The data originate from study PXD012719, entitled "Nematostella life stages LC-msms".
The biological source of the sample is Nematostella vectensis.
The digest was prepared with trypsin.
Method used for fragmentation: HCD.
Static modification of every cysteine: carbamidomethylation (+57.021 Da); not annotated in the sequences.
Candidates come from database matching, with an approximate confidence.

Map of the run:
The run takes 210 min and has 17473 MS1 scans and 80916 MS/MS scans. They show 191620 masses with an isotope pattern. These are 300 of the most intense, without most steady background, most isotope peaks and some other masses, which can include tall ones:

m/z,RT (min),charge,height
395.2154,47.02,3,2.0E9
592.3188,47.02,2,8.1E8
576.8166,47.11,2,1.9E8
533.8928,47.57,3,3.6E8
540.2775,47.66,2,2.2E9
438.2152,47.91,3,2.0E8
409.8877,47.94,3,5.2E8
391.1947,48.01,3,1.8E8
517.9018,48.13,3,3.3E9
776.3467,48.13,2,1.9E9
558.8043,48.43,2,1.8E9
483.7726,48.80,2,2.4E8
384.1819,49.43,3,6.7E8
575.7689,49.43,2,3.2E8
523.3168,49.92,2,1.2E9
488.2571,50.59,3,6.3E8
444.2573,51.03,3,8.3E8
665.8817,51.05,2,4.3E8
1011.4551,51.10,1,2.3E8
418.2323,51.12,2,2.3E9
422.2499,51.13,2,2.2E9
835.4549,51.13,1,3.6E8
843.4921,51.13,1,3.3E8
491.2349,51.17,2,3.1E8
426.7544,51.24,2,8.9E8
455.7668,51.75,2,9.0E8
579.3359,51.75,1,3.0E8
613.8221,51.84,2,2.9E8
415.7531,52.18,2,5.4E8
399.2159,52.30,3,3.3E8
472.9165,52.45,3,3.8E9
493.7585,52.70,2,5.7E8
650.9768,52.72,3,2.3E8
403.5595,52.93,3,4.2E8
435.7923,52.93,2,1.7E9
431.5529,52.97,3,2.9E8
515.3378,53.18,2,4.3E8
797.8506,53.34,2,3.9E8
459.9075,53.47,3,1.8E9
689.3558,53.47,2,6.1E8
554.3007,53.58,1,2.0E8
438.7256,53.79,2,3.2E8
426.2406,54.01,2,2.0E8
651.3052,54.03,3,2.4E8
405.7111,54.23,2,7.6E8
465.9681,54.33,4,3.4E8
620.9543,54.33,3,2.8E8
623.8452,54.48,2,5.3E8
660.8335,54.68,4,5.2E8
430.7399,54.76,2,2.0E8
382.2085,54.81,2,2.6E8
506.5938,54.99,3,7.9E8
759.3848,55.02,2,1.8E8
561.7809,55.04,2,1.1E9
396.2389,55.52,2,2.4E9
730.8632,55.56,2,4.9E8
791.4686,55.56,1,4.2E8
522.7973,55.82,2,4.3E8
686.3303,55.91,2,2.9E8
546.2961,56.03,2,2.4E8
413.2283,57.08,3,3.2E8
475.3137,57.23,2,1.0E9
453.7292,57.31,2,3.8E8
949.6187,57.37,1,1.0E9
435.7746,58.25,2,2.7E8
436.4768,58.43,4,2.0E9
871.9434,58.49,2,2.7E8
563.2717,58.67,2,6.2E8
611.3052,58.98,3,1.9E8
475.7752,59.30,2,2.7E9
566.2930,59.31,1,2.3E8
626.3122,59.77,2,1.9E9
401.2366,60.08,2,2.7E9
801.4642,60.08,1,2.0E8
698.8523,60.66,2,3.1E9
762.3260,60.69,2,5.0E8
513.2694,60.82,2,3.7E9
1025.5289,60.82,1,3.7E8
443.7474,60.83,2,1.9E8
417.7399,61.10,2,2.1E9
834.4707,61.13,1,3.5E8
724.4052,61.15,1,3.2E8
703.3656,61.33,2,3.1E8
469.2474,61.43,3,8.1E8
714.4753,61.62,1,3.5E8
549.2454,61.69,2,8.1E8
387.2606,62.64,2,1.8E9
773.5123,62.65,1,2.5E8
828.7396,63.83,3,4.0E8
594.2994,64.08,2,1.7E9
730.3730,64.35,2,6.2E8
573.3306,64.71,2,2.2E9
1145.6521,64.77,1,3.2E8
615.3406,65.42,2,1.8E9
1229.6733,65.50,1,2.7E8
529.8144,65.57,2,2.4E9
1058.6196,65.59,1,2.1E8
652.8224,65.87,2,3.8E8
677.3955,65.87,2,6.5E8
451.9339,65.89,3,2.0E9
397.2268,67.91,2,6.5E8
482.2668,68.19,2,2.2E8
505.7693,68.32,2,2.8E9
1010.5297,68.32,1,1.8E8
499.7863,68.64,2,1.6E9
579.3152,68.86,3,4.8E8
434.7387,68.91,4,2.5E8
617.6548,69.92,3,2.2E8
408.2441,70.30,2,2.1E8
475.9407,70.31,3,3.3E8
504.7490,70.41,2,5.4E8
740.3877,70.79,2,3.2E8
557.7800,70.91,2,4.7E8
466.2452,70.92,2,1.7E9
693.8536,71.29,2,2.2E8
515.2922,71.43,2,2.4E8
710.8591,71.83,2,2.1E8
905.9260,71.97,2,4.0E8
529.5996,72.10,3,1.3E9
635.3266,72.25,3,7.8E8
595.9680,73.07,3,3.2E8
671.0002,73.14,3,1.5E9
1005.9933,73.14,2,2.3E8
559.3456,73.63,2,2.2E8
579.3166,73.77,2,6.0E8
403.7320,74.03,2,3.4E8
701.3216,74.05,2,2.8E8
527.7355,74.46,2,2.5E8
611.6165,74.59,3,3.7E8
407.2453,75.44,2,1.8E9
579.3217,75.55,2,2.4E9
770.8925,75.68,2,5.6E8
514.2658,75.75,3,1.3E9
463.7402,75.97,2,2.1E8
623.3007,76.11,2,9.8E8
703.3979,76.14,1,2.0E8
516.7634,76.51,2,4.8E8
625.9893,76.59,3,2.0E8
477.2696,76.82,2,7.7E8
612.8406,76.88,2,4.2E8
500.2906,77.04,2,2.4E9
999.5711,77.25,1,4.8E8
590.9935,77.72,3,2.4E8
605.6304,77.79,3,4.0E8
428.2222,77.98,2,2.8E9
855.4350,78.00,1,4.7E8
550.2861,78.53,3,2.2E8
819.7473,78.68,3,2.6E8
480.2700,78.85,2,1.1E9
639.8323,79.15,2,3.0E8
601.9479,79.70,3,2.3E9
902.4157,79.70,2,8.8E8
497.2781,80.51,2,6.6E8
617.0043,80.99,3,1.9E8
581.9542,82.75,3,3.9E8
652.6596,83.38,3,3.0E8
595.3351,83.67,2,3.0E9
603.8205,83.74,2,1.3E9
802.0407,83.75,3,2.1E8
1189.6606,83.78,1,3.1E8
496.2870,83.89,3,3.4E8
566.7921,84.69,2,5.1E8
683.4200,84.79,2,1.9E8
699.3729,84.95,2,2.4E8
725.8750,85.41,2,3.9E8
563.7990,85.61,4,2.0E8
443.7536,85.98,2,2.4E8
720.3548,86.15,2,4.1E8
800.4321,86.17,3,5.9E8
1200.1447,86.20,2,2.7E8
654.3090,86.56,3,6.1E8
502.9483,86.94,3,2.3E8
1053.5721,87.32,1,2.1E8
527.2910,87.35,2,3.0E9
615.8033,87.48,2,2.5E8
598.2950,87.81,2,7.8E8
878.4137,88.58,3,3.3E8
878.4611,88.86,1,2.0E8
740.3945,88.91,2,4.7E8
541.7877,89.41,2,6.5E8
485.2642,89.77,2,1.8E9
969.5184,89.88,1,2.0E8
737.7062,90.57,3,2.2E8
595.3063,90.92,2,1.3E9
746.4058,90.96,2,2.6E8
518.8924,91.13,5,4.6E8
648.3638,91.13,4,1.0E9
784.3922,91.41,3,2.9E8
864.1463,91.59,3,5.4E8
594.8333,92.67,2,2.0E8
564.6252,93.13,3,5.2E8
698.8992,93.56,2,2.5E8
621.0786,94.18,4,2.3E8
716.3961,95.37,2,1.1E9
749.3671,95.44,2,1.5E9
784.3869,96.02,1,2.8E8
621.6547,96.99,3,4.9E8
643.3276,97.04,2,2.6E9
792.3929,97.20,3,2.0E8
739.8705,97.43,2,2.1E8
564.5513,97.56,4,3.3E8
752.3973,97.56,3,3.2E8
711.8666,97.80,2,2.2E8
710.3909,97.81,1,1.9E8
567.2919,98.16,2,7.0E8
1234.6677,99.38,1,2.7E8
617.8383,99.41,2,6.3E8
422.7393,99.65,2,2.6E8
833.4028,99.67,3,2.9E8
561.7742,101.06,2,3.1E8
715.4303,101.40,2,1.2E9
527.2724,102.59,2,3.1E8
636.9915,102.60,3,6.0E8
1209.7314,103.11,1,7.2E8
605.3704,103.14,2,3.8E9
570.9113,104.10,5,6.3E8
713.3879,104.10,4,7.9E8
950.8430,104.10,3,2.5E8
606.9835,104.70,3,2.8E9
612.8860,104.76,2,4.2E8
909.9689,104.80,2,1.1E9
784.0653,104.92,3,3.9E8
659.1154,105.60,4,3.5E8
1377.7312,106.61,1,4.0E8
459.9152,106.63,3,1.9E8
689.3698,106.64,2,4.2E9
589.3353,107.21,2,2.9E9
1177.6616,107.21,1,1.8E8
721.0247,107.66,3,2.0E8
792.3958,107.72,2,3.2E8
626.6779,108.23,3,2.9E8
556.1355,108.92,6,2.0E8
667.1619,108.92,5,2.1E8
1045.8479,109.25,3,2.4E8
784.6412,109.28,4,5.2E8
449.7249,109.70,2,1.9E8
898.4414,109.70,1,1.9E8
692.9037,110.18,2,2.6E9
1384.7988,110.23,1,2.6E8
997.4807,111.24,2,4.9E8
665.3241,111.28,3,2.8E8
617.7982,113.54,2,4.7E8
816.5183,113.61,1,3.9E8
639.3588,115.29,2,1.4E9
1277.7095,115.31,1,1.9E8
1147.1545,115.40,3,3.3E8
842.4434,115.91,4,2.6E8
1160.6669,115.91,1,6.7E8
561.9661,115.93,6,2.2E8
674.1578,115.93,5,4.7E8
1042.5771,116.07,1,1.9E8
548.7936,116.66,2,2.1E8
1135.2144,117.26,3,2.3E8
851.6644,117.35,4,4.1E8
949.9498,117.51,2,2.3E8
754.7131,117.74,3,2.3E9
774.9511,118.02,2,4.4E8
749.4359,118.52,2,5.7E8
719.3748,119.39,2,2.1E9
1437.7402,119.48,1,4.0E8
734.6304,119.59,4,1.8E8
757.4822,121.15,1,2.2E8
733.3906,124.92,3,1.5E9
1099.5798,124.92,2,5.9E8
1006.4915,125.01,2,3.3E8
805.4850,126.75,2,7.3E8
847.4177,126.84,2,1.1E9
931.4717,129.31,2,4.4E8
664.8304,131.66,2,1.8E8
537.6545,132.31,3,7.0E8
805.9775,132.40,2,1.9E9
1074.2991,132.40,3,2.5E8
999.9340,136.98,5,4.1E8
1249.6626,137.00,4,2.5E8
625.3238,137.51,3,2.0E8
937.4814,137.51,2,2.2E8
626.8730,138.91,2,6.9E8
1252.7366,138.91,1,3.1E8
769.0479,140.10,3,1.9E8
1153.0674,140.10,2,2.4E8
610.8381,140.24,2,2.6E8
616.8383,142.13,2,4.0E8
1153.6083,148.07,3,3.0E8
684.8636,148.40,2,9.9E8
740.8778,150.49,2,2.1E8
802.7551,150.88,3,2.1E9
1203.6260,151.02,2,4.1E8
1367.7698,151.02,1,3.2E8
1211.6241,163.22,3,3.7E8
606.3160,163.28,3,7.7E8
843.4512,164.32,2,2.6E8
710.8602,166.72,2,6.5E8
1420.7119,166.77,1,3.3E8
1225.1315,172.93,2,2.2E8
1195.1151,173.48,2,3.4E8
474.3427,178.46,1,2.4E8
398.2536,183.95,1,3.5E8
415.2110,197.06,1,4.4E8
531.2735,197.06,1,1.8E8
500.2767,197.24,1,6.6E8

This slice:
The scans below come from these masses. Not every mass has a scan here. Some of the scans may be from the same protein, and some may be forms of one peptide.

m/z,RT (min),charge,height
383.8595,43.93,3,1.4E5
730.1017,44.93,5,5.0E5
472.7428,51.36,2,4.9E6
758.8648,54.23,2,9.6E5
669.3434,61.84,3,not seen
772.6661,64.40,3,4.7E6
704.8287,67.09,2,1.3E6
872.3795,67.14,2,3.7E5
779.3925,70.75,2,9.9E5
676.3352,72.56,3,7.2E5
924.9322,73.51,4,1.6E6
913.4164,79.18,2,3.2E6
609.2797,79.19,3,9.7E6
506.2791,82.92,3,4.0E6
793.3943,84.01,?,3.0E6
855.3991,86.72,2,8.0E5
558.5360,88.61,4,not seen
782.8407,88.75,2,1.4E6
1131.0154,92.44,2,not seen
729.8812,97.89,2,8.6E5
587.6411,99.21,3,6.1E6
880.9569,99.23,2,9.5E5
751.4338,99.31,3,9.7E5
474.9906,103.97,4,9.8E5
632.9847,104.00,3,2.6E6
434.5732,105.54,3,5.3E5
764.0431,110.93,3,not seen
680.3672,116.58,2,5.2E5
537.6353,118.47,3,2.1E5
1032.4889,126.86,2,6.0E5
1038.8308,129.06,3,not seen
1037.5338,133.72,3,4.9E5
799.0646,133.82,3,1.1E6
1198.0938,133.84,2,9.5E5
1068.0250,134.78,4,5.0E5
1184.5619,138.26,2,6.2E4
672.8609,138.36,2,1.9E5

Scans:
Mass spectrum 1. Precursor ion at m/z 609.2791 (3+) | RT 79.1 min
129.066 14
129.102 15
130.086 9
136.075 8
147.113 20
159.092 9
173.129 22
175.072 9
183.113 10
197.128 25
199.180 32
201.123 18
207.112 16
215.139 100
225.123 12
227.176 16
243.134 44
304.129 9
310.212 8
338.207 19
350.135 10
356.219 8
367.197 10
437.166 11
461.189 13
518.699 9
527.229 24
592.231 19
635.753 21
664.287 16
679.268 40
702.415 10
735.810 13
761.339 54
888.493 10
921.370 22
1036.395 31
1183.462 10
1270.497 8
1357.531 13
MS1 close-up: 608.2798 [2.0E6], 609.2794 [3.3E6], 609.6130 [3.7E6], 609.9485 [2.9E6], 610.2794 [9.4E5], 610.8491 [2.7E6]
Interpreted peaks: 147.113 is y1 +K | 367.197 is y3 +GY | 527.229 is y4 +C | 664.287 is y5 +H | 761.339 is y6 +P | 921.370 is y7 +C | 461.189 is y7++ | 1036.395 is y8 +D | 518.699 is y8++ | 1183.462 is y9 +F | 592.231 is y9++ | 1270.497 is y10 +S | 635.753 is y10++ | 1357.531 is y11 +S | 679.268 is y11++ | 735.810 is y12++ +L | 243.134 is b2 +EI | 356.219 is b3 +I | 129.102 is y1-H2O | 130.086 is y1-NH3 | 225.123 is b2-H2O | 338.207 is b3-H2O | 215.139 is a2 | 173.129 is int(LS-CO) | 175.072 is int(SS) | 183.113 is int(LS-H2O) | 199.180 is int(II-CO) | 201.123 is int(LS) | 227.176 is int(II) | 350.135 is int(SFD) | 437.166 is int(SSFD) | 136.075 is immonium Y
ID: EIILSSFDCPHCGYK (0.99)

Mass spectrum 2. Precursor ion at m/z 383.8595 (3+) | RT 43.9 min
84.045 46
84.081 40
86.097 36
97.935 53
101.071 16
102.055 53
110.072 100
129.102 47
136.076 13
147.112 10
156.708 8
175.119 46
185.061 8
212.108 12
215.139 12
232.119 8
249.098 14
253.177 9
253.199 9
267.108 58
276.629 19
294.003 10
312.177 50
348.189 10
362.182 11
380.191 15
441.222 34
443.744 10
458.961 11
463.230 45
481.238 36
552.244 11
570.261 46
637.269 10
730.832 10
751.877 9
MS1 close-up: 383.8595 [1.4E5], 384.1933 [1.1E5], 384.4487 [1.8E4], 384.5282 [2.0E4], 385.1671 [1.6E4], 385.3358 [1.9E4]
Interpreted peaks: 175.119 is y1 +R | 312.177 is y2 +H | 441.222 is y3 +E | 570.261 is y4 +E | 267.108 is b2 +HE | 380.191 is b3 +L | 481.238 is b4 +T | 212.108 is y3-H2O++ | 552.244 is y4-H2O | 276.629 is y4-H2O++ | 249.098 is b2-H2O | 362.182 is b3-H2O | 463.230 is b4-H2O | 232.119 is b4-H2O++ | 215.139 is int(LT) | 84.045 is immonium E-H2O | 86.097 is immonium L/I | 102.055 is immonium E | 110.072 is immonium H
ID: HELTVEEHR (0.99)

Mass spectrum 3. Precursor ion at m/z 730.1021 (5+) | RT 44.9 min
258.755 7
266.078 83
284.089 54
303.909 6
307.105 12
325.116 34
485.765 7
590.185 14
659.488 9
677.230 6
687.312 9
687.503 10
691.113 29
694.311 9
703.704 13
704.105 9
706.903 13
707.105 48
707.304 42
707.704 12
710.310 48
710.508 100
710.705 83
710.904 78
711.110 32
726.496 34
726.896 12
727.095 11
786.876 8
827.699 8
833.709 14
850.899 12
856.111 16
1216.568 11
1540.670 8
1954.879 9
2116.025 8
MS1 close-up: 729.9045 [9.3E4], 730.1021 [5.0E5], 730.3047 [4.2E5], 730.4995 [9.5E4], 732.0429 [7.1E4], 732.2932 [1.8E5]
Interpreted peaks: -
ID: no reliable match

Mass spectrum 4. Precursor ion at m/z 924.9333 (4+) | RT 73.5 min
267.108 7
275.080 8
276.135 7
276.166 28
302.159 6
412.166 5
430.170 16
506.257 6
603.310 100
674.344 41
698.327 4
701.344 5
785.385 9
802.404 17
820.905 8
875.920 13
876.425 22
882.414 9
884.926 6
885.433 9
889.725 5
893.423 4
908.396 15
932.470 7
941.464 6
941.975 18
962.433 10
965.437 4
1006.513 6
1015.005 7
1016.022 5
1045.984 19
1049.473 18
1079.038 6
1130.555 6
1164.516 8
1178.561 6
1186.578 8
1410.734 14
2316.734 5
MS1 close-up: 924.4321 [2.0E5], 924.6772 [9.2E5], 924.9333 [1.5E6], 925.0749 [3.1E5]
Interpreted peaks: 276.166 is y2 +TR | 506.257 is y4 +TE | 603.310 is y5 +P | 302.159 is y5++ | 674.344 is y6 +A | 802.404 is y7 +Q | 962.433 is y8 +C | 1049.473 is y9 +S | 701.344 is b6 | 820.905 is b14++ | 884.926 is b15++ +Q | 941.464 is b16++ +I | 1015.005 is b17++ +F | 1079.038 is b18++ +Q | 1186.578 is b20++ +TN | 785.385 is y7-NH3 | 698.327 is b12-NH3++ | 875.920 is b15-H2O++ | 876.425 is b15-NH3++ | 932.470 is b16-H2O++ | 275.080 is int(NC) | 276.135 is int(FQ) | 885.433 is b15++ isotope
ID: EADEKKPEELKDEVQIFQTNCNSCQAPTETR at M+2 (0.85) or none of these (0.15)

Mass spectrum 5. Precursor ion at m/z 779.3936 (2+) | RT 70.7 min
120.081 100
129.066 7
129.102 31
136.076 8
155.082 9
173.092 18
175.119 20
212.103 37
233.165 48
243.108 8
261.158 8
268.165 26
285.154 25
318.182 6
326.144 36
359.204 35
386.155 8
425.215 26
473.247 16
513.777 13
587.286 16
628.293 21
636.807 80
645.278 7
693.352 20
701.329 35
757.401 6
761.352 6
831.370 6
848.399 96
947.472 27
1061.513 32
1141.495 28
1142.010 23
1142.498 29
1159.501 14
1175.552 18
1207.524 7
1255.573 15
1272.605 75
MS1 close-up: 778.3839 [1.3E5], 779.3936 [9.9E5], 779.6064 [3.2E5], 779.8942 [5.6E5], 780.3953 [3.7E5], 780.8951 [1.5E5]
Interpreted peaks: 175.119 is y1 +R | 359.204 is y3 +PS | 473.247 is y4 +N | 587.286 is y5 +N | 701.329 is y6 +N | 848.399 is y7 +F | 947.472 is y8 +V | 1061.513 is y9 +N | 1175.552 is y10 +N | 1272.605 is y11 +P | 636.807 is y11++ | 693.352 is y12++ +L | 173.092 is b2 +AT | 831.370 is y7-NH3 | 1255.573 is y11-NH3 | 628.293 is y11-NH3++ | 155.082 is b2-H2O | 268.165 is b3-H2O | 212.103 is int(PN) | 326.144 is int(PNN) | 425.215 is int(PNNV) | 120.081 is immonium F
ID: ATLPNNVFNNNPSR (0.99)

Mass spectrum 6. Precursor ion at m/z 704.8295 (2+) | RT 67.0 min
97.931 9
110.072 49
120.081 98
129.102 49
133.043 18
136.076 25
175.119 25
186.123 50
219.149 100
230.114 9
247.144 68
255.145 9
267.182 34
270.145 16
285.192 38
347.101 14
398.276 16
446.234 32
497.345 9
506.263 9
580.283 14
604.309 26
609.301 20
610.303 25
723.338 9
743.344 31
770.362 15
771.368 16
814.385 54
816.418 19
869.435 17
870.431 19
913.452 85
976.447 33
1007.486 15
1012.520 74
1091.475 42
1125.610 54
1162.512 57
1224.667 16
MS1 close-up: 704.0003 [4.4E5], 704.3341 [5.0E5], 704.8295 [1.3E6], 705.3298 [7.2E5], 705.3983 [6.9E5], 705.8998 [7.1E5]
Interpreted peaks: 175.119 is y1 +R | 816.418 is y7 | 976.447 is y8 +C | 1091.475 is y9 +D | 1162.512 is y10 +A | 247.144 is b2 +VF | 219.149 is a2 | 347.101 is int(ADC) | 120.081 is immonium F | 133.043 is immonium C(cam)
ID: VFADCLPNSTER (0.90)
Probably mixed in: GKVIVVAYANYGR (2+), giving 186.123 is b2 | 285.192 is b3 | 398.276 is b4 | 497.345 is b5 | 580.283 is y5 | 743.344 is y6 | 814.385 is y7 | 913.452 is y8 | 1012.520 is y9 | 1224.667 is y11

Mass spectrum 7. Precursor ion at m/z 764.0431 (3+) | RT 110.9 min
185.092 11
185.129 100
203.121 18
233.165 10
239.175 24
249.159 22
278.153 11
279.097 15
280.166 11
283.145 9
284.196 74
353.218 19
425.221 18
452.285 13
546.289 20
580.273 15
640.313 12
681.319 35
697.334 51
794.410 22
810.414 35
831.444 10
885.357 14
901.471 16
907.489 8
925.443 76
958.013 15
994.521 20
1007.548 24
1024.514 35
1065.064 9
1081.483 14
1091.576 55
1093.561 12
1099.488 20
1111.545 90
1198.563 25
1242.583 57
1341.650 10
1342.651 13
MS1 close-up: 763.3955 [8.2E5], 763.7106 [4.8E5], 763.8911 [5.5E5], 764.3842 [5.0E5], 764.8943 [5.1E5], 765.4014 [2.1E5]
Interpreted peaks: 580.273 is y4 | 681.319 is y5 +T | 794.410 is y6 +L | 907.489 is y7 +L | 994.521 is y8 +S | 1091.576 is y9 +P | 546.289 is y9++ | 885.357 is b8 | 1099.488 is b10 +TL | 1198.563 is b11 +V | 185.092 is b2-H2O | 1081.483 is b10-H2O
ID: TTDSDEHVTLVPSLLTFEER at M+1 (0.90)

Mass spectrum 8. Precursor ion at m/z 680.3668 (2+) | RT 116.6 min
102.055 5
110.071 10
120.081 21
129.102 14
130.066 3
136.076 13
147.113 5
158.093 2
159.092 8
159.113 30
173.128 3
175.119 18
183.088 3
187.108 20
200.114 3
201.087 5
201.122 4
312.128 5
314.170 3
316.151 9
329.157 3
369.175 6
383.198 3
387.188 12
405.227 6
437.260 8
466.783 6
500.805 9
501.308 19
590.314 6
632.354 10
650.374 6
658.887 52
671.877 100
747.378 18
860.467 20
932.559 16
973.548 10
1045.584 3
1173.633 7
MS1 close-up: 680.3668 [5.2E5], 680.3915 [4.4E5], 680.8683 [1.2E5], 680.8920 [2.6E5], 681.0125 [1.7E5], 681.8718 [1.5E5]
Interpreted peaks: 175.119 is y1 +R | 405.227 is y3 +MV | 632.354 is y5 +QV | 747.378 is y6 +D | 860.467 is y7 +L | 973.548 is y8 +L | 1173.633 is y10 +EA | 187.108 is b2 +SV | 316.151 is b3 +E | 387.188 is b4 +A | 158.093 is y1-NH3 | 369.175 is b4-H2O | 159.113 is a2 | 314.170 is int(EAL) | 102.055 is immonium E
ID: SVEALLDQVMVR (0.99)

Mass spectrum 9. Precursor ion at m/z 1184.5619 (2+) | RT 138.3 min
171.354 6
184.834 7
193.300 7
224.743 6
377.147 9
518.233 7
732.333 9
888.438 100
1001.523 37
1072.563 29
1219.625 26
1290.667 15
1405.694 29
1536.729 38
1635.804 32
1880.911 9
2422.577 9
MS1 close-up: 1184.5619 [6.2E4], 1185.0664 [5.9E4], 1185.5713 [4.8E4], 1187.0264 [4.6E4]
Interpreted peaks: 888.438 is y8 | 1001.523 is y9 +L | 1072.563 is y10 +A | 1219.625 is y11 +F | 1290.667 is y12 +A | 1405.694 is y13 +D | 1536.729 is y14 +M | 1635.804 is y15 +V
ID: VDGDTMIVMDAFALPVEGTETR at M+1 (0.90)

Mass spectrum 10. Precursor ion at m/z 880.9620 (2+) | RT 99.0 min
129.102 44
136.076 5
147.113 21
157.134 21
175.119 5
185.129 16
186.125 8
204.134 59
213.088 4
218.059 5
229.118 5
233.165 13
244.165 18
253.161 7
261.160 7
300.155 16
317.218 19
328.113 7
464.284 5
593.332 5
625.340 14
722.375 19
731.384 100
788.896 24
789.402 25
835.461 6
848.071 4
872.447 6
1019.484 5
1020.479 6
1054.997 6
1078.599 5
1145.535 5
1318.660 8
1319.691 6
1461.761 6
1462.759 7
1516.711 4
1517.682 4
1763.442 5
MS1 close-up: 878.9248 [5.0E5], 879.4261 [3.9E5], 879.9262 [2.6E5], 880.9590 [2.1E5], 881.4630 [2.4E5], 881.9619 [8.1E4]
Interpreted peaks: 147.113 is y1 +K | 204.134 is y2 +G | 317.218 is y3 +I | 464.284 is y4 +F | 593.332 is y5 +E | 722.375 is y6 +E | 835.461 is y7 +I | 625.340 is y11++ | 1461.761 is y13 +PD | 731.384 is y13++ | 788.896 is y14++ +D | 185.129 is b2 +AL | 300.155 is b3 +D | 129.102 is y1-H2O | 186.125 is y2-H2O | 157.134 is a2 | 872.447 is prec-NH3++ | 213.088 is int(DP) | 229.118 is int(LD) | 233.165 is int(FI-CO) | 261.160 is int(FI) | 328.113 is int(DPD) | 789.402 is y14++ isotope | 1462.759 is y13 isotope
ID: ALDPDTANKIEEFIGK (0.90)

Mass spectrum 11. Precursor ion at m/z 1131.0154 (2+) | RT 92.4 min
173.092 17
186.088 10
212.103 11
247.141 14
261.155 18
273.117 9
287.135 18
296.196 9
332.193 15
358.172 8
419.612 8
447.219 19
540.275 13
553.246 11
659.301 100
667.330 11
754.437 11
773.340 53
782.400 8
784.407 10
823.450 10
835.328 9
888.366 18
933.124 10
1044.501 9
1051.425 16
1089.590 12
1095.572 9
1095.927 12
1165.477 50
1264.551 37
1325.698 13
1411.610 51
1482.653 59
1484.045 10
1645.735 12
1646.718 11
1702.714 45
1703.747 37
Interpreted peaks: 261.155 is y2 +NK | 332.193 is y3 +A | 447.219 is y4 +D | 659.301 is y6 +PD | 773.340 is y7 +N | 888.366 is y8 +D | 1051.425 is y9 +Y | 1165.477 is y10 +N | 1264.551 is y11 +V | 1411.610 is y12 +F | 1482.653 is y13 +A | 1645.735 is y14 +Y | 1702.714 is y15 +G | 173.092 is b2 +AT | 358.172 is b4 +GQ | 212.103 is b3-H2O | 540.275 is b6-H2O | 186.088 is int(GQ) | 273.117 is int(GQS) | 287.135 is int(TGQ)
ID: ATGQSLGYAFVNYDNPDDANK at M+1 (0.99)

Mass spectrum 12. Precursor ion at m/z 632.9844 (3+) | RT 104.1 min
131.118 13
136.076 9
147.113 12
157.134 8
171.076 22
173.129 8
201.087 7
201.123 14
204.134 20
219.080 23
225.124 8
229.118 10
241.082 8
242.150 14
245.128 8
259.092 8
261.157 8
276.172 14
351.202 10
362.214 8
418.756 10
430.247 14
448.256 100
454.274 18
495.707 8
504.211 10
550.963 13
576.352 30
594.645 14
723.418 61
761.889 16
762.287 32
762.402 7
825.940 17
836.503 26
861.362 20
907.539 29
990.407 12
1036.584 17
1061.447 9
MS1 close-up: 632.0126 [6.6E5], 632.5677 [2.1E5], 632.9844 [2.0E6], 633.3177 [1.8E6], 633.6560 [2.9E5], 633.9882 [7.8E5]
Interpreted peaks: 147.113 is y1 +K | 204.134 is y2 +G | 351.202 is y3 +F | 448.256 is y4 +P | 576.352 is y5 +K | 723.418 is y6 +F | 362.214 is y6++ | 836.503 is y7 +L | 418.756 is y7++ | 907.539 is y8 +A | 454.274 is y8++ | 1036.584 is y9 +E | 761.889 is y13++ | 825.940 is y14++ +K | 550.963 is y14+++ | 594.645 is y15+++ +M | 504.211 is b4 | 861.362 is b7 +EEV | 990.407 is b8 +E | 495.707 is b8++ | 1061.447 is b9 +A | 430.247 is y4-H2O | 219.080 is a2 | 201.087 is int(EA) | 201.123 is int(EV-CO) | 229.118 is int(EV) | 241.082 is int(EE-H2O) | 245.128 is int(PF) | 259.092 is int(EE) | 261.157 is int(LF) | 276.172 is int(FK)
ID: DMKEEEVEALFKPFGK (0.99)

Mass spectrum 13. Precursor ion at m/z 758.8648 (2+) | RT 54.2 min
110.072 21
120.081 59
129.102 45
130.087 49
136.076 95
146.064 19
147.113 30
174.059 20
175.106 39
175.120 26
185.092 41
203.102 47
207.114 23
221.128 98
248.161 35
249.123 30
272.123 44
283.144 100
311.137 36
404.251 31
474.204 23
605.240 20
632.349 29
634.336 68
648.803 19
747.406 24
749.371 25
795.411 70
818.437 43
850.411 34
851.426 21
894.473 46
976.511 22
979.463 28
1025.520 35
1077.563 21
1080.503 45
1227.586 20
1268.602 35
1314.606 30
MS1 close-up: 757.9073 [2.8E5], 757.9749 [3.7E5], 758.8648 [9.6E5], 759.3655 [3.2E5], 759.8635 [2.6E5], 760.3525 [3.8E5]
Interpreted peaks: 147.113 is y1 +K | 248.161 is y2 +T | 747.406 is y7 | 818.437 is y8 +A | 976.511 is y10 +SA | 1077.563 is y11 +T | 311.137 is b2 +YF | 129.102 is y1-H2O | 130.087 is y1-NH3 | 283.144 is a2 | 120.081 is immonium F | 136.076 is immonium Y
ID: YFETSAATGQNVTK (0.95)
Probably mixed in: TFDGAMVYSQNKR (2+), giving 175.120 is y1 | 249.123 is b2 | 632.349 is y5 | 795.411 is y6 | 1025.520 is y8 | 1268.602 is y11

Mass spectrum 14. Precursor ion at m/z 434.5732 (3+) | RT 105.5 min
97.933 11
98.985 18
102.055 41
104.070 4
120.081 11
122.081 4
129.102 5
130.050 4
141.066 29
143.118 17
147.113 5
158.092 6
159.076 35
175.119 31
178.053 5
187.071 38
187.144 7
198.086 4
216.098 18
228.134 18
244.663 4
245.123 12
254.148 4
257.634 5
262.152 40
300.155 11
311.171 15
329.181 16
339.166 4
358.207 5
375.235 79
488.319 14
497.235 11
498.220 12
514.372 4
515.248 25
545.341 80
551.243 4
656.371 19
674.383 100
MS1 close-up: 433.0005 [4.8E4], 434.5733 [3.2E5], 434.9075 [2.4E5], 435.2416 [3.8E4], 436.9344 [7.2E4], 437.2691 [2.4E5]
Interpreted peaks: 175.119 is y1 +R | 262.152 is y2 +S | 375.235 is y3 +L | 488.319 is y4 +I | 244.663 is y4++ | 545.341 is y5 +G | 674.383 is y6 +E | 187.071 is b2 +GE | 300.155 is b3 +L | 515.248 is b5 +NT | 158.092 is y1-NH3 | 245.123 is y2-NH3 | 358.207 is y3-NH3 | 656.371 is y6-H2O | 329.181 is y6-NH3++ | 497.235 is b5-H2O | 498.220 is b5-NH3 | 159.076 is a2 | 198.086 is int(NT-H2O) | 216.098 is int(NT) | 228.134 is int(LN) | 102.055 is immonium E
ID: GELNTIEGILSR (0.99)

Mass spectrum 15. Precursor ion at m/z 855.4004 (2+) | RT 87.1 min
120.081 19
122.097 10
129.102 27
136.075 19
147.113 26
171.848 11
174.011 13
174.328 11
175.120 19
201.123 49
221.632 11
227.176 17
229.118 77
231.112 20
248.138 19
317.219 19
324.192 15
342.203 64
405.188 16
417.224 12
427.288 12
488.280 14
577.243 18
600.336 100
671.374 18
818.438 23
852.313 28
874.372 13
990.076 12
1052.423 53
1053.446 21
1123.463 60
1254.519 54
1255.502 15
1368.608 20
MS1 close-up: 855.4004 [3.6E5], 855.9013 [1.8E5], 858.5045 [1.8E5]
Interpreted peaks: 175.120 is y1 +R | 577.243 is y5 | 852.313 is y7 +CD | 1052.423 is y9 +TV | 1123.463 is y10 +A | 1254.519 is y11 +M | 229.118 is b2 +EV | 342.203 is b3 +I | 324.192 is b3-H2O | 201.123 is a2 | 227.176 is int(II)
ID: EVIIMATVCDACGNR at M+1 (0.99)

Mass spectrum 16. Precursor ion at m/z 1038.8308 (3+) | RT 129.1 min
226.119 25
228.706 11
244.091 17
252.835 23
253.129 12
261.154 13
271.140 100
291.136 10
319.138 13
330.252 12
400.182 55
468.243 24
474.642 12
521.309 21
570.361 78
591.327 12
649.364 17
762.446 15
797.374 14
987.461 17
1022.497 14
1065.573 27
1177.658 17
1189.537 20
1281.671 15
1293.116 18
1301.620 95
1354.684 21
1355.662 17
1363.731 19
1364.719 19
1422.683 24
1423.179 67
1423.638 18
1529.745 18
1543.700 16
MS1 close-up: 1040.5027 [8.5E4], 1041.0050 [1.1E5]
Interpreted peaks: 261.154 is y2 +NK | 521.309 is y4 +FL | 649.364 is y5 +Q | 762.446 is y6 +I | 1301.620 is y21++ | 1422.683 is y23++ +EL | 271.140 is b3 +NGV | 400.182 is b4 +E | 1293.116 is y21-NH3++ | 253.129 is b3-H2O | 1423.179 is y23++ isotope
ID: NGVELPEIARDDNYDFNFQDIQFLNK (0.90)

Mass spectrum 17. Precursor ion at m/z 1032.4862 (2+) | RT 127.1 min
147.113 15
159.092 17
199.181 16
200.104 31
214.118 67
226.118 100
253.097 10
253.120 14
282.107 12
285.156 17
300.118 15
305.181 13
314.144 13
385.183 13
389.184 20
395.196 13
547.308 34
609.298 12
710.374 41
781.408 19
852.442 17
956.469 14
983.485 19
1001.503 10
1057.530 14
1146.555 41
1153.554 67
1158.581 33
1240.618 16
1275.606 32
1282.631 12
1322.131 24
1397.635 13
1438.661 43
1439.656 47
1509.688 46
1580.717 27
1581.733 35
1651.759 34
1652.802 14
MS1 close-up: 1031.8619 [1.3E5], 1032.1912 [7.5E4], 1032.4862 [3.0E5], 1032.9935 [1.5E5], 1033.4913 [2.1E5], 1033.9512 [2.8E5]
Interpreted peaks: 147.113 is y1 +K | 305.181 is y3 +SA | 547.308 is y5 +IE | 710.374 is y6 +Y | 781.408 is y7 +A | 852.442 is y8 +A | 983.485 is y9 +M | 1146.555 is y10 +Y | 1275.606 is y11 +E | 1438.661 is y12 +Y | 1509.688 is y13 +A | 1580.717 is y14 +A | 1651.759 is y15 +A | 214.118 is b2 +VN | 285.156 is b3 +A | 609.298 is b7-NH3 | 200.104 is int(AQ) | 314.144 is int(NAQ) | 385.183 is int(NAQA) | 1439.656 is y12 isotope | 1581.733 is y14 isotope
ID: VNAQAAAYEYMAAYIESAK (0.99)

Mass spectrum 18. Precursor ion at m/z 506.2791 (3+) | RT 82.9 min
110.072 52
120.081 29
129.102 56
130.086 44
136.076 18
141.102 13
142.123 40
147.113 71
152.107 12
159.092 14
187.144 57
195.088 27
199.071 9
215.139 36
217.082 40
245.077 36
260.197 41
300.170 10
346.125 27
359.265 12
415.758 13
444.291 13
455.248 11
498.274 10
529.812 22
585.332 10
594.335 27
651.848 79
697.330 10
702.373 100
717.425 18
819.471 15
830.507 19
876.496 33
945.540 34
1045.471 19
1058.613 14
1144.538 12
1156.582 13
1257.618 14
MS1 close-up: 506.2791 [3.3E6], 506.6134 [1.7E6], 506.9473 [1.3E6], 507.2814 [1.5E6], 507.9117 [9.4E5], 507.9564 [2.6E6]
Interpreted peaks: 147.113 is y1 +K | 260.197 is y2 +L | 359.265 is y3 +V | 717.425 is y6 +SRD | 830.507 is y7 +L | 415.758 is y7++ | 945.540 is y8 +D | 1058.613 is y9 +I | 529.812 is y9++ | 594.335 is y10++ +E | 651.848 is y11++ +D | 702.373 is y12++ +T | 215.139 is b2 +IT | 129.102 is y1-H2O | 130.086 is y1-NH3 | 585.332 is y10-H2O++ | 187.144 is a2 | 199.071 is int(TD-H2O) | 217.082 is int(TD) | 245.077 is int(DE) | 346.125 is int(TDE)
ID: ITDEIDLSRDVLK (0.99)

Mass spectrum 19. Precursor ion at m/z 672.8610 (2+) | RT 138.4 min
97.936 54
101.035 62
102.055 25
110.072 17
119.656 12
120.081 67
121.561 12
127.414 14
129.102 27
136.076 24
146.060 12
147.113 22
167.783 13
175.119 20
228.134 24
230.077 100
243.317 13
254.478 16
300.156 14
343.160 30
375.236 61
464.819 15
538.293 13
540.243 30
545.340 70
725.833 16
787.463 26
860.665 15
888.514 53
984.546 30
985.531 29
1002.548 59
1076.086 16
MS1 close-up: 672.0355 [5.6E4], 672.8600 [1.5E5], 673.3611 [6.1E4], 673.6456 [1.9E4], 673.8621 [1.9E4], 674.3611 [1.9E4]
Relative to scan 14, this peptide measures about 43.01 Da heavier. Recurring here: that scan's y1, y3 and y5. Shifted by that mass: that scan's b2 to 230.077, b3 to 343.160.
Interpreted peaks: 175.119 is y1 +R | 375.236 is y3 +LS | 545.340 is y5 +GI | 787.463 is y7 +IE | 888.514 is y8 +T | 1002.548 is y9 +N | 101.035 is b1 +(+43.01)-G | 230.077 is b2 +E | 343.160 is b3 +L | 984.546 is y9-H2O | 985.531 is y9-NH3 | 540.243 is b5-H2O | 228.134 is int(LN) | 300.156 is int(IEG) | 102.055 is immonium E
ID: (+43.01)-GELNTIEGILSR (0.85) or none of these (0.15)

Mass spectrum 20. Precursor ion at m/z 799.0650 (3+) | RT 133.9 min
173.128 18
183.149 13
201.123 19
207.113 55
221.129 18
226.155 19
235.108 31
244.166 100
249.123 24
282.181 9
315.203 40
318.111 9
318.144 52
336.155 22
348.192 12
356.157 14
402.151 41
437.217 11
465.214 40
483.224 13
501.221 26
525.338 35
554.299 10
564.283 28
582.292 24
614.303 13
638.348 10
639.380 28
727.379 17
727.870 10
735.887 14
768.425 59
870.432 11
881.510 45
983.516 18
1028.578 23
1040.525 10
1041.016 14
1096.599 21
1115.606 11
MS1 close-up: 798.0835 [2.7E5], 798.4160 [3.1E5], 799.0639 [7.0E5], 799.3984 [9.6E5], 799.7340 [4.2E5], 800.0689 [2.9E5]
Interpreted peaks: 244.166 is y2 +PK | 315.203 is y3 +A | 525.338 is y5 +PL | 639.380 is y6 +N | 768.425 is y7 +E | 881.510 is y8 +I | 1028.578 is y9 +F | 1115.606 is y10 +S | 735.887 is y14++ | 235.108 is b2 +SF | 336.155 is b3 +T | 483.224 is b4 +F | 582.292 is b5 +V | 226.155 is y2-H2O | 318.144 is b3-H2O | 465.214 is b4-H2O | 564.283 is b5-H2O | 207.113 is a2 | 554.299 is a5 | 221.129 is int(FT-CO) | 249.123 is int(FT) | 282.181 is int(PLA) | 348.192 is int(TFV) | 356.157 is int(PSGN)
ID: SFTFVIDDPSGNSFIENPLAPK (0.99)

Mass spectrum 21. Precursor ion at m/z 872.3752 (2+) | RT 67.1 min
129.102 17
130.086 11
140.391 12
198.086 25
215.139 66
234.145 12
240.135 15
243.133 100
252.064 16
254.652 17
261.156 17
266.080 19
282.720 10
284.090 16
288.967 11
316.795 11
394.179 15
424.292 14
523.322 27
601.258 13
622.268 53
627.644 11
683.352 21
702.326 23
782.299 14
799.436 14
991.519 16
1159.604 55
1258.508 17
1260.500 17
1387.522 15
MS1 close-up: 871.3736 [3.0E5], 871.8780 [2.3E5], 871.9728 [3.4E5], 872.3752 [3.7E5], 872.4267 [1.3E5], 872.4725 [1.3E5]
Interpreted peaks: -
ID: no confident match

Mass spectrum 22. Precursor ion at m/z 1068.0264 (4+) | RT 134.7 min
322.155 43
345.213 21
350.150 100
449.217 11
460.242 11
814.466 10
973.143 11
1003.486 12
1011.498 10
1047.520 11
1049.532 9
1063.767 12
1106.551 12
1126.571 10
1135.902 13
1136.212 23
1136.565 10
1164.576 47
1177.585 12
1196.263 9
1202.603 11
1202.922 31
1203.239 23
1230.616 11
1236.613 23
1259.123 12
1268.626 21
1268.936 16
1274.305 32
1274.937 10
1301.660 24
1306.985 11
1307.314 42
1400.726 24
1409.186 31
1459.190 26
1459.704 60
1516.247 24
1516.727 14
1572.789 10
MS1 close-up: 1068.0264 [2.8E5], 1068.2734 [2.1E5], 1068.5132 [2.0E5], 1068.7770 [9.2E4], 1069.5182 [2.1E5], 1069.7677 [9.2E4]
Interpreted peaks: 1003.486 is y9 | 1177.585 is y21++ | 1259.123 is y22++ +Y | 1409.186 is y25++ +NAD | 1459.704 is y26++ +T | 1516.247 is y27++ +L | 1572.789 is y28++ +L | 1135.902 is y31+++ +SSS | 1202.603 is y33+++ +LS | 1274.305 is y35+++ +NT | 1307.314 is y36+++ +V | 350.150 is b2 +YW | 449.217 is b3 +V | 322.155 is a2 | 1063.767 is prec-NH3++++
ID: YWVNTLSSSSLLTNADYTN(+0.98)HQIADLSEKLEQAESQVGR (0.50) or YWVNTLSSSSLLTNADYTNHQ(+0.98)IADLSEKLEQAESQVGR (0.20) or YWVNTLSSSSLLTN(+0.98)ADYTNHQIADLSEKLEQAESQVGR (0.05) or none of these (0.25)

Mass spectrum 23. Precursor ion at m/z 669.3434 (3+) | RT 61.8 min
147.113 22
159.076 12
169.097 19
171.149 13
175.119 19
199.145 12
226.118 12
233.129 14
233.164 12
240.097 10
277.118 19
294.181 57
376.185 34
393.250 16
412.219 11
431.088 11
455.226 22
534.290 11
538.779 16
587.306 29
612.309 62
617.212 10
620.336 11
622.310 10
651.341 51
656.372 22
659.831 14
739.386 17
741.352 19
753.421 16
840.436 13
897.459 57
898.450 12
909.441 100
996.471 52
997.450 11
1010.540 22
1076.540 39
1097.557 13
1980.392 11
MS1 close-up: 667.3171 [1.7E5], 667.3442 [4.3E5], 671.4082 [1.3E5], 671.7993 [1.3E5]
Interpreted peaks: 175.119 is y1 +R | 612.309 is y6 | 741.352 is y7 +E | 909.441 is y9 +PA | 455.226 is y9++ | 996.471 is y10 +S | 739.386 is b7 | 840.436 is b8 +T | 897.459 is b9 +G | 1010.540 is b10 +I | 622.310 is b6-H2O | 159.076 is int(TG) | 169.097 is int(PA)
ID: MRPAPSVTGISPAEGPPGER (0.90)

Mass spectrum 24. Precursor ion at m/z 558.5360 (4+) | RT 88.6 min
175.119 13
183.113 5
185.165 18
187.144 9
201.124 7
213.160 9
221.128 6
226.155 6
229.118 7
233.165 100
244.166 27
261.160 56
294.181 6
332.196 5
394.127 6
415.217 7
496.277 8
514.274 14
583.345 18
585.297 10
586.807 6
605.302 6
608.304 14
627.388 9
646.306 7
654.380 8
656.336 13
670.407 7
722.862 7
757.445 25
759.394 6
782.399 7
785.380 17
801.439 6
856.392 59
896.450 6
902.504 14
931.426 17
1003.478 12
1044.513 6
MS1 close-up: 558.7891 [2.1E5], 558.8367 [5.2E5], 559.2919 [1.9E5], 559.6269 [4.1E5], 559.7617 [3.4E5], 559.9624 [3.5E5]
Interpreted peaks: 175.119 is y1 +R | 646.306 is y5 | 759.394 is y6 +L | 896.450 is y7 +H | 608.304 is y10++ +YGV | 722.862 is y12++ +TQ
ID: SAACLLGITQYGVHLNGYHR at M+1 (0.90)

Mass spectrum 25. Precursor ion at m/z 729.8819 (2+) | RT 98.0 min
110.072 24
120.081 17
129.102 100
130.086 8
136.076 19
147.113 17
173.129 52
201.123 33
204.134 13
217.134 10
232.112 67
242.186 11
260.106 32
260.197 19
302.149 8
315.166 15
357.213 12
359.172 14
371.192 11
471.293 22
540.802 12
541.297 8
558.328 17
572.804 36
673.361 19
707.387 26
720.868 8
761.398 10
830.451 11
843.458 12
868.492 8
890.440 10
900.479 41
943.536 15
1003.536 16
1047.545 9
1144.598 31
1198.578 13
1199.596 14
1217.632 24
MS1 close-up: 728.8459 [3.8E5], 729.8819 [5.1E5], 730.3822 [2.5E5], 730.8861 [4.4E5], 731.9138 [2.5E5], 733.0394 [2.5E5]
Interpreted peaks: 147.113 is y1 +K | 204.134 is y2 +G | 471.293 is y5 +PGL | 558.328 is y6 +S | 843.458 is y9 +LGD | 900.479 is y10 +G | 1047.545 is y11 +F | 1144.598 is y12 +P | 572.804 is y12++ | 201.123 is b2 +SI | 315.166 is b3 +N | 129.102 is y1-H2O | 130.086 is y1-NH3 | 357.213 is y4-NH3 | 541.297 is y6-NH3 | 173.129 is a2 | 302.149 is int(PFG) | 359.172 is int(NPF) | 120.081 is immonium F
ID: SINPFGLGDSPGLGK (0.99)

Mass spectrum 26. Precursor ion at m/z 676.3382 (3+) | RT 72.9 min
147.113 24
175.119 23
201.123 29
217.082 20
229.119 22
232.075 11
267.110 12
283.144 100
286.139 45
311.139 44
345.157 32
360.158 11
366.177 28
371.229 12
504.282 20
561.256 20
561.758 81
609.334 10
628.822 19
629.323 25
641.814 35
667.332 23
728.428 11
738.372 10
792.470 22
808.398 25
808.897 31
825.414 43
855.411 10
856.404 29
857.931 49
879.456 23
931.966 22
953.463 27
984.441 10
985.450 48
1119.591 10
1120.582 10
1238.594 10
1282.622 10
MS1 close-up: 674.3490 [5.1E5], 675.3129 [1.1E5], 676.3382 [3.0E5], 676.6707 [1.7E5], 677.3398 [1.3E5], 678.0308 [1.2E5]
Interpreted peaks: 147.113 is y1 +K | 728.428 is y7 | 628.822 is y11++ | 808.398 is y14++ +MEV | 857.931 is y15++ +V | 311.139 is b2 +YF | 371.229 is y4-NH3 | 283.144 is a2 | 360.158 is int(VME) | 366.177 is int(EVH) | 629.323 is y11++ isotope | 808.897 is y14++ isotope
ID: YFVMEVHYNNPDKLAGK at M+2 (0.90)

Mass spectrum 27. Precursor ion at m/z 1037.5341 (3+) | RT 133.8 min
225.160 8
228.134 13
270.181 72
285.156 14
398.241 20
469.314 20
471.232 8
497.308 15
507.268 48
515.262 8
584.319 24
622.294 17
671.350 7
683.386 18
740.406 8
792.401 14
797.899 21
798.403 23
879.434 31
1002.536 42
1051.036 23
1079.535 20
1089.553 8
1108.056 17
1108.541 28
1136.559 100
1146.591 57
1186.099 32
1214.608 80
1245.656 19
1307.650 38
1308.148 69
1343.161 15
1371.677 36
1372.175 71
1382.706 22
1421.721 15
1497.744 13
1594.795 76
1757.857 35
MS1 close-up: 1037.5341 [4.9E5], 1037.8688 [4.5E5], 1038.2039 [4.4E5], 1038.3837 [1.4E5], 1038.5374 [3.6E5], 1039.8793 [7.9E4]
Interpreted peaks: 507.268 is y4 | 622.294 is y5 +D | 792.401 is y7 +GL | 1002.536 is y9 +PL | 1089.553 is y10 +S | 1146.591 is y11 +G | 1245.656 is y12 +V | 1382.706 is y13 +H | 1497.744 is y14 +D | 1594.795 is y15 +P | 797.899 is y15++ | 1757.857 is y16 +Y | 879.434 is y16++ | 1051.036 is y19++ +PFV | 1079.535 is y20++ +G | 1108.056 is y21++ +G | 1136.559 is y22++ +G | 1186.099 is y23++ +V | 1214.608 is y24++ +G | 1307.650 is y25++ +W | 1343.161 is y26++ +A | 1371.677 is y27++ +G | 270.181 is b3 +GVL | 497.308 is b6 +VGA | 683.386 is b7 +W | 740.406 is b8 +G | 469.314 is a6 | 228.134 is int(VGA) | 798.403 is y15++ isotope | 1308.148 is y25++ isotope | 1372.175 is y27++ isotope
ID: GVLVGAWGVGGGPFVYPDHVGSPLGLDFQGR (0.99)

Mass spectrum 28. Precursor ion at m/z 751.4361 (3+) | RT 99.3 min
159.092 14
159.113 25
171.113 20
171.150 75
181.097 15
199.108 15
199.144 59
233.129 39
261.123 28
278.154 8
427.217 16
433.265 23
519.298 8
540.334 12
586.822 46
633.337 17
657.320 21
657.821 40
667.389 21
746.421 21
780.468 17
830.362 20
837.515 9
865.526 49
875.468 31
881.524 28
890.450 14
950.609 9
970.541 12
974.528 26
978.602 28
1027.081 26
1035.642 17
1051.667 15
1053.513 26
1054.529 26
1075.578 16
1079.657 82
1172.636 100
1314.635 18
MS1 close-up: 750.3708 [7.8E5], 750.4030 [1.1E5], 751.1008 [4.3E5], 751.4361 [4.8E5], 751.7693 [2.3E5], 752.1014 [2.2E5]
Interpreted peaks: 278.154 is y2 +MK | 519.298 is y5 +GLA | 633.337 is y6 +N | 746.421 is y7 +L | 875.468 is y8 +E | 974.528 is y9 +V | 1075.578 is y10 +T | 1172.636 is y11 +P | 586.822 is y11++ | 970.541 is y18++ | 1027.081 is y19++ +I | 199.144 is b2 +VV | 865.526 is b8 | 433.265 is b8++ | 978.602 is b9 +L | 1079.657 is b10 +T | 540.334 is b10++ | 261.123 is y2-NH3 | 171.150 is a2 | 950.609 is a9 | 1051.667 is a10 | 171.113 is int(GL) | 181.097 is int(TP-H2O) | 199.108 is int(TP) | 427.217 is int(PTVE)
ID: VVISRPVNLTPTVELNGLAMK at M+1 (0.99)

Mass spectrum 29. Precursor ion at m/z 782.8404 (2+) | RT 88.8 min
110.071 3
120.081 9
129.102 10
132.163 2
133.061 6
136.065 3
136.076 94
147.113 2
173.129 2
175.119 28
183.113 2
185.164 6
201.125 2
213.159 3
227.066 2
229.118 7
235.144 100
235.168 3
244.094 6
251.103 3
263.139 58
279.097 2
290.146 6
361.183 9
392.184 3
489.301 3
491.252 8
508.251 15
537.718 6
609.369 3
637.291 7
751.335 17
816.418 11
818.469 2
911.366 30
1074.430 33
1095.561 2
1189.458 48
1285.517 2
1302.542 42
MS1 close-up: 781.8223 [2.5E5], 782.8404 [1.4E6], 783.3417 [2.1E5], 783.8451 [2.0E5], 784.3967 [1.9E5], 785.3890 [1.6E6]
Interpreted peaks: 175.119 is y1 +R | 290.146 is y2 +D | 361.183 is y3 +A | 508.251 is y4 +F | 637.291 is y5 +E | 751.335 is y6 +N | 911.366 is y7 +C | 1074.430 is y8 +Y | 537.718 is y8++ | 1189.458 is y9 +D | 1302.542 is y10 +L | 263.139 is b2 +YV | 491.252 is b4 +LD | 1285.517 is y10-NH3 | 235.144 is a2 | 185.164 is int(VL-CO) | 201.125 is int(LD-CO) | 213.159 is int(VL) | 229.118 is int(LD) | 244.094 is int(NE) | 251.103 is int(DY-CO) | 279.097 is int(DY) | 392.184 is int(LDY) | 120.081 is immonium F | 136.076 is immonium Y
ID: YVLDYCNEFADR (0.99)

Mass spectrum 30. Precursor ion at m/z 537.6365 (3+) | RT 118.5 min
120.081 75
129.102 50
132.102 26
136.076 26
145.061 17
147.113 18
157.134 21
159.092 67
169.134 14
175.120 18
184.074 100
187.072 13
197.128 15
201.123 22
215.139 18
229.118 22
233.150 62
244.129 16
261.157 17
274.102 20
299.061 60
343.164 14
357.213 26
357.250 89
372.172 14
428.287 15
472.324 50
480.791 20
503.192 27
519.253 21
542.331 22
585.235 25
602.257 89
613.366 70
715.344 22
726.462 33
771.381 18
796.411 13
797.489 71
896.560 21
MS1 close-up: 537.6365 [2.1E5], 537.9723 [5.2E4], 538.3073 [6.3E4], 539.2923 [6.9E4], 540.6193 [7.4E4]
Interpreted peaks: 147.113 is y1 +K | 357.250 is y3 +PL | 428.287 is y4 +A | 542.331 is y5 +N | 613.366 is y6 +A | 797.489 is y8 +AI | 896.560 is y9 +V | 503.192 is b4 | 602.257 is b5 +V | 715.344 is b6 +L | 129.102 is y1-H2O | 585.235 is b5-NH3 | 796.411 is b7-H2O | 343.164 is int(VEN)
ID: CVENVLVAIANAPLK (0.99)

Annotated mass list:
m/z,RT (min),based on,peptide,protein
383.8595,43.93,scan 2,HELTVEEHR,Uncharacterized protein (A7RFR0)
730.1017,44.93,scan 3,unassigned,-
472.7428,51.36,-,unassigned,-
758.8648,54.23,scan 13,YFETSAATGQNVTK,small monomeric GTPase (A7RER3)
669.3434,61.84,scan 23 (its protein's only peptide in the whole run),MRPAPSVTGISPAEGPPGER,Exocyst complex component 2 (A7SLF7) (rests on one peptide)
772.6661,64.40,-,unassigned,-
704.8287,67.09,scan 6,VFADCLPNSTER,K Homology domain-containing protein (A7SGC0)
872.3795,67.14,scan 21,unassigned,-
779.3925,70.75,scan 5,ATLPNNVFNNNPSR,small monomeric GTPase (A7RER3)
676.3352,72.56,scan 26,YFVMEVHYNNPDKLAGK at M+2,DOMON domain-containing protein (A7RFN8)
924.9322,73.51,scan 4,EADEKKPEELKDEVQIFQTNCNSCQAPTETR at M+2,Zinc finger ZPR1-type domain-containing protein (A7S6J5)
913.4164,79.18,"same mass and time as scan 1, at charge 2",EIILSSFDCPHCGYK,Zinc finger ZPR1-type domain-containing protein (A7S6J5)
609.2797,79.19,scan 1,EIILSSFDCPHCGYK,Zinc finger ZPR1-type domain-containing protein (A7S6J5)
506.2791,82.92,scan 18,ITDEIDLSRDVLK,Zinc finger ZPR1-type domain-containing protein (A7S6J5)
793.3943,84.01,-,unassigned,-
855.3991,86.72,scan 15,EVIIMATVCDACGNR at M+1,Zinc finger ZPR1-type domain-containing protein (A7S6J5)
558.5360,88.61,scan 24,SAACLLGITQYGVHLNGYHR at M+1,Nudix hydrolase domain-containing protein (A7RFF7)
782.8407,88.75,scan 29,YVLDYCNEFADR,JmjC domain-containing protein (A7S1Y1)
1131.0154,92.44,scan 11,ATGQSLGYAFVNYDNPDDANK at M+1,Elav-like protein (A0A1C9KCT6)
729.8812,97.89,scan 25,SINPFGLGDSPGLGK,Zinc finger ZPR1-type domain-containing protein (A7S6J5)
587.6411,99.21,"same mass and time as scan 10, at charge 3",ALDPDTANKIEEFIGK,Zinc finger ZPR1-type domain-containing protein (A7S6J5)
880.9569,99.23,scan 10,ALDPDTANKIEEFIGK,Zinc finger ZPR1-type domain-containing protein (A7S6J5)
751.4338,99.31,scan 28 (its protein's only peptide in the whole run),VVISRPVNLTPTVELNGLAMK at M+1,DRBM domain-containing protein (A7SHZ5) (rests on one peptide)
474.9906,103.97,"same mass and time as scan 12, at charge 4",DMKEEEVEALFKPFGK,Elav-like protein (A0A1C9KCT6)
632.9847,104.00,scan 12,DMKEEEVEALFKPFGK,Elav-like protein (A0A1C9KCT6)
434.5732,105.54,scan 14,GELNTIEGILSR,Zinc finger ZPR1-type domain-containing protein (A7S6J5)
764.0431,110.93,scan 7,TTDSDEHVTLVPSLLTFEER at M+1,Nudix hydrolase domain-containing protein (A7RFF7)
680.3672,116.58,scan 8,SVEALLDQVMVR,small monomeric GTPase (A7RER3)
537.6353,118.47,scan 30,CVENVLVAIANAPLK,K Homology domain-containing protein (A7SGC0)
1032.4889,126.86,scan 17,VNAQAAAYEYMAAYIESAK,COP9 signalosome complex subunit 5 (A7RVE8)
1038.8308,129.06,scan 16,NGVELPEIARDDNYDFNFQDIQFLNK,DOMON domain-containing protein (A7RFN8)
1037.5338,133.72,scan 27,GVLVGAWGVGGGPFVYPDHVGSPLGLDFQGR,DOMON domain-containing protein (A7RFN8)
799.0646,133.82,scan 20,SFTFVIDDPSGNSFIENPLAPK,Zinc finger ZPR1-type domain-containing protein (A7S6J5)
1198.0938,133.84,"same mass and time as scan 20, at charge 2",SFTFVIDDPSGNSFIENPLAPK,Zinc finger ZPR1-type domain-containing protein (A7S6J5)
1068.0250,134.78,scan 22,YWVNTLSSSSLLTNADYTN(+0.98)HQIADLSEKLEQAESQVGR (uncertain),"COP9 signalosome complex subunit 5 (A7RVE8), if the peptide is right"
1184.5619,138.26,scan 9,VDGDTMIVMDAFALPVEGTETR at M+1,COP9 signalosome complex subunit 5 (A7RVE8)
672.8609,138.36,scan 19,(+43.01)-GELNTIEGILSR,Zinc finger ZPR1-type domain-containing protein (A7S6J5)

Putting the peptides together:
- Scans 1, 4, 10, 14, 15, 18, 19, 20 and 25: 8 peptides of Zinc finger ZPR1-type domain-containing protein (NEMVEDRAFT_v1g186301, A7S6J5). These scans cover residues 49-63, 118-129, 143-158, 168-189, 222-252, 263-277, 298-310 and 350-364 of its 442 residues.
- Scans 5, 8 and 13: 3 peptides of small monomeric GTPase (NEMVEDRAFT_v1g227824, A7RER3). These scans cover residues 162-187 and 195-208 of its 227 residues.
- Scans 6 and 30: 2 peptides of K Homology domain-containing protein (NEMVEDRAFT_v1g170326, A7SGC0). These scans cover residues 160-171 and 185-199 of its 419 residues.
- Scans 7 and 24: 2 peptides of Nudix hydrolase domain-containing protein (NEMVEDRAFT_v1g80173, A7RFF7). These scans cover residues 63-82 and 127-146 of its 291 residues.
- Scans 9 and 17: 2 peptides of COP9 signalosome complex subunit 5 (NEMVEDRAFT_v1g182399, A7RVE8). These scans cover residues 82-122 of its 333 residues. Scan 22 may belong here too.
- Scans 11 and 12: 2 peptides of Elav-like protein (A0A1C9KCT6). These scans cover residues 112-132 and 172-187 of its 301 residues.
- Scans 16, 26 and 27: 3 peptides of DOMON domain-containing protein (NEMVEDRAFT_v1g79900, A7RFN8). These scans cover residues 278-325 and 412-437 of its 507 residues.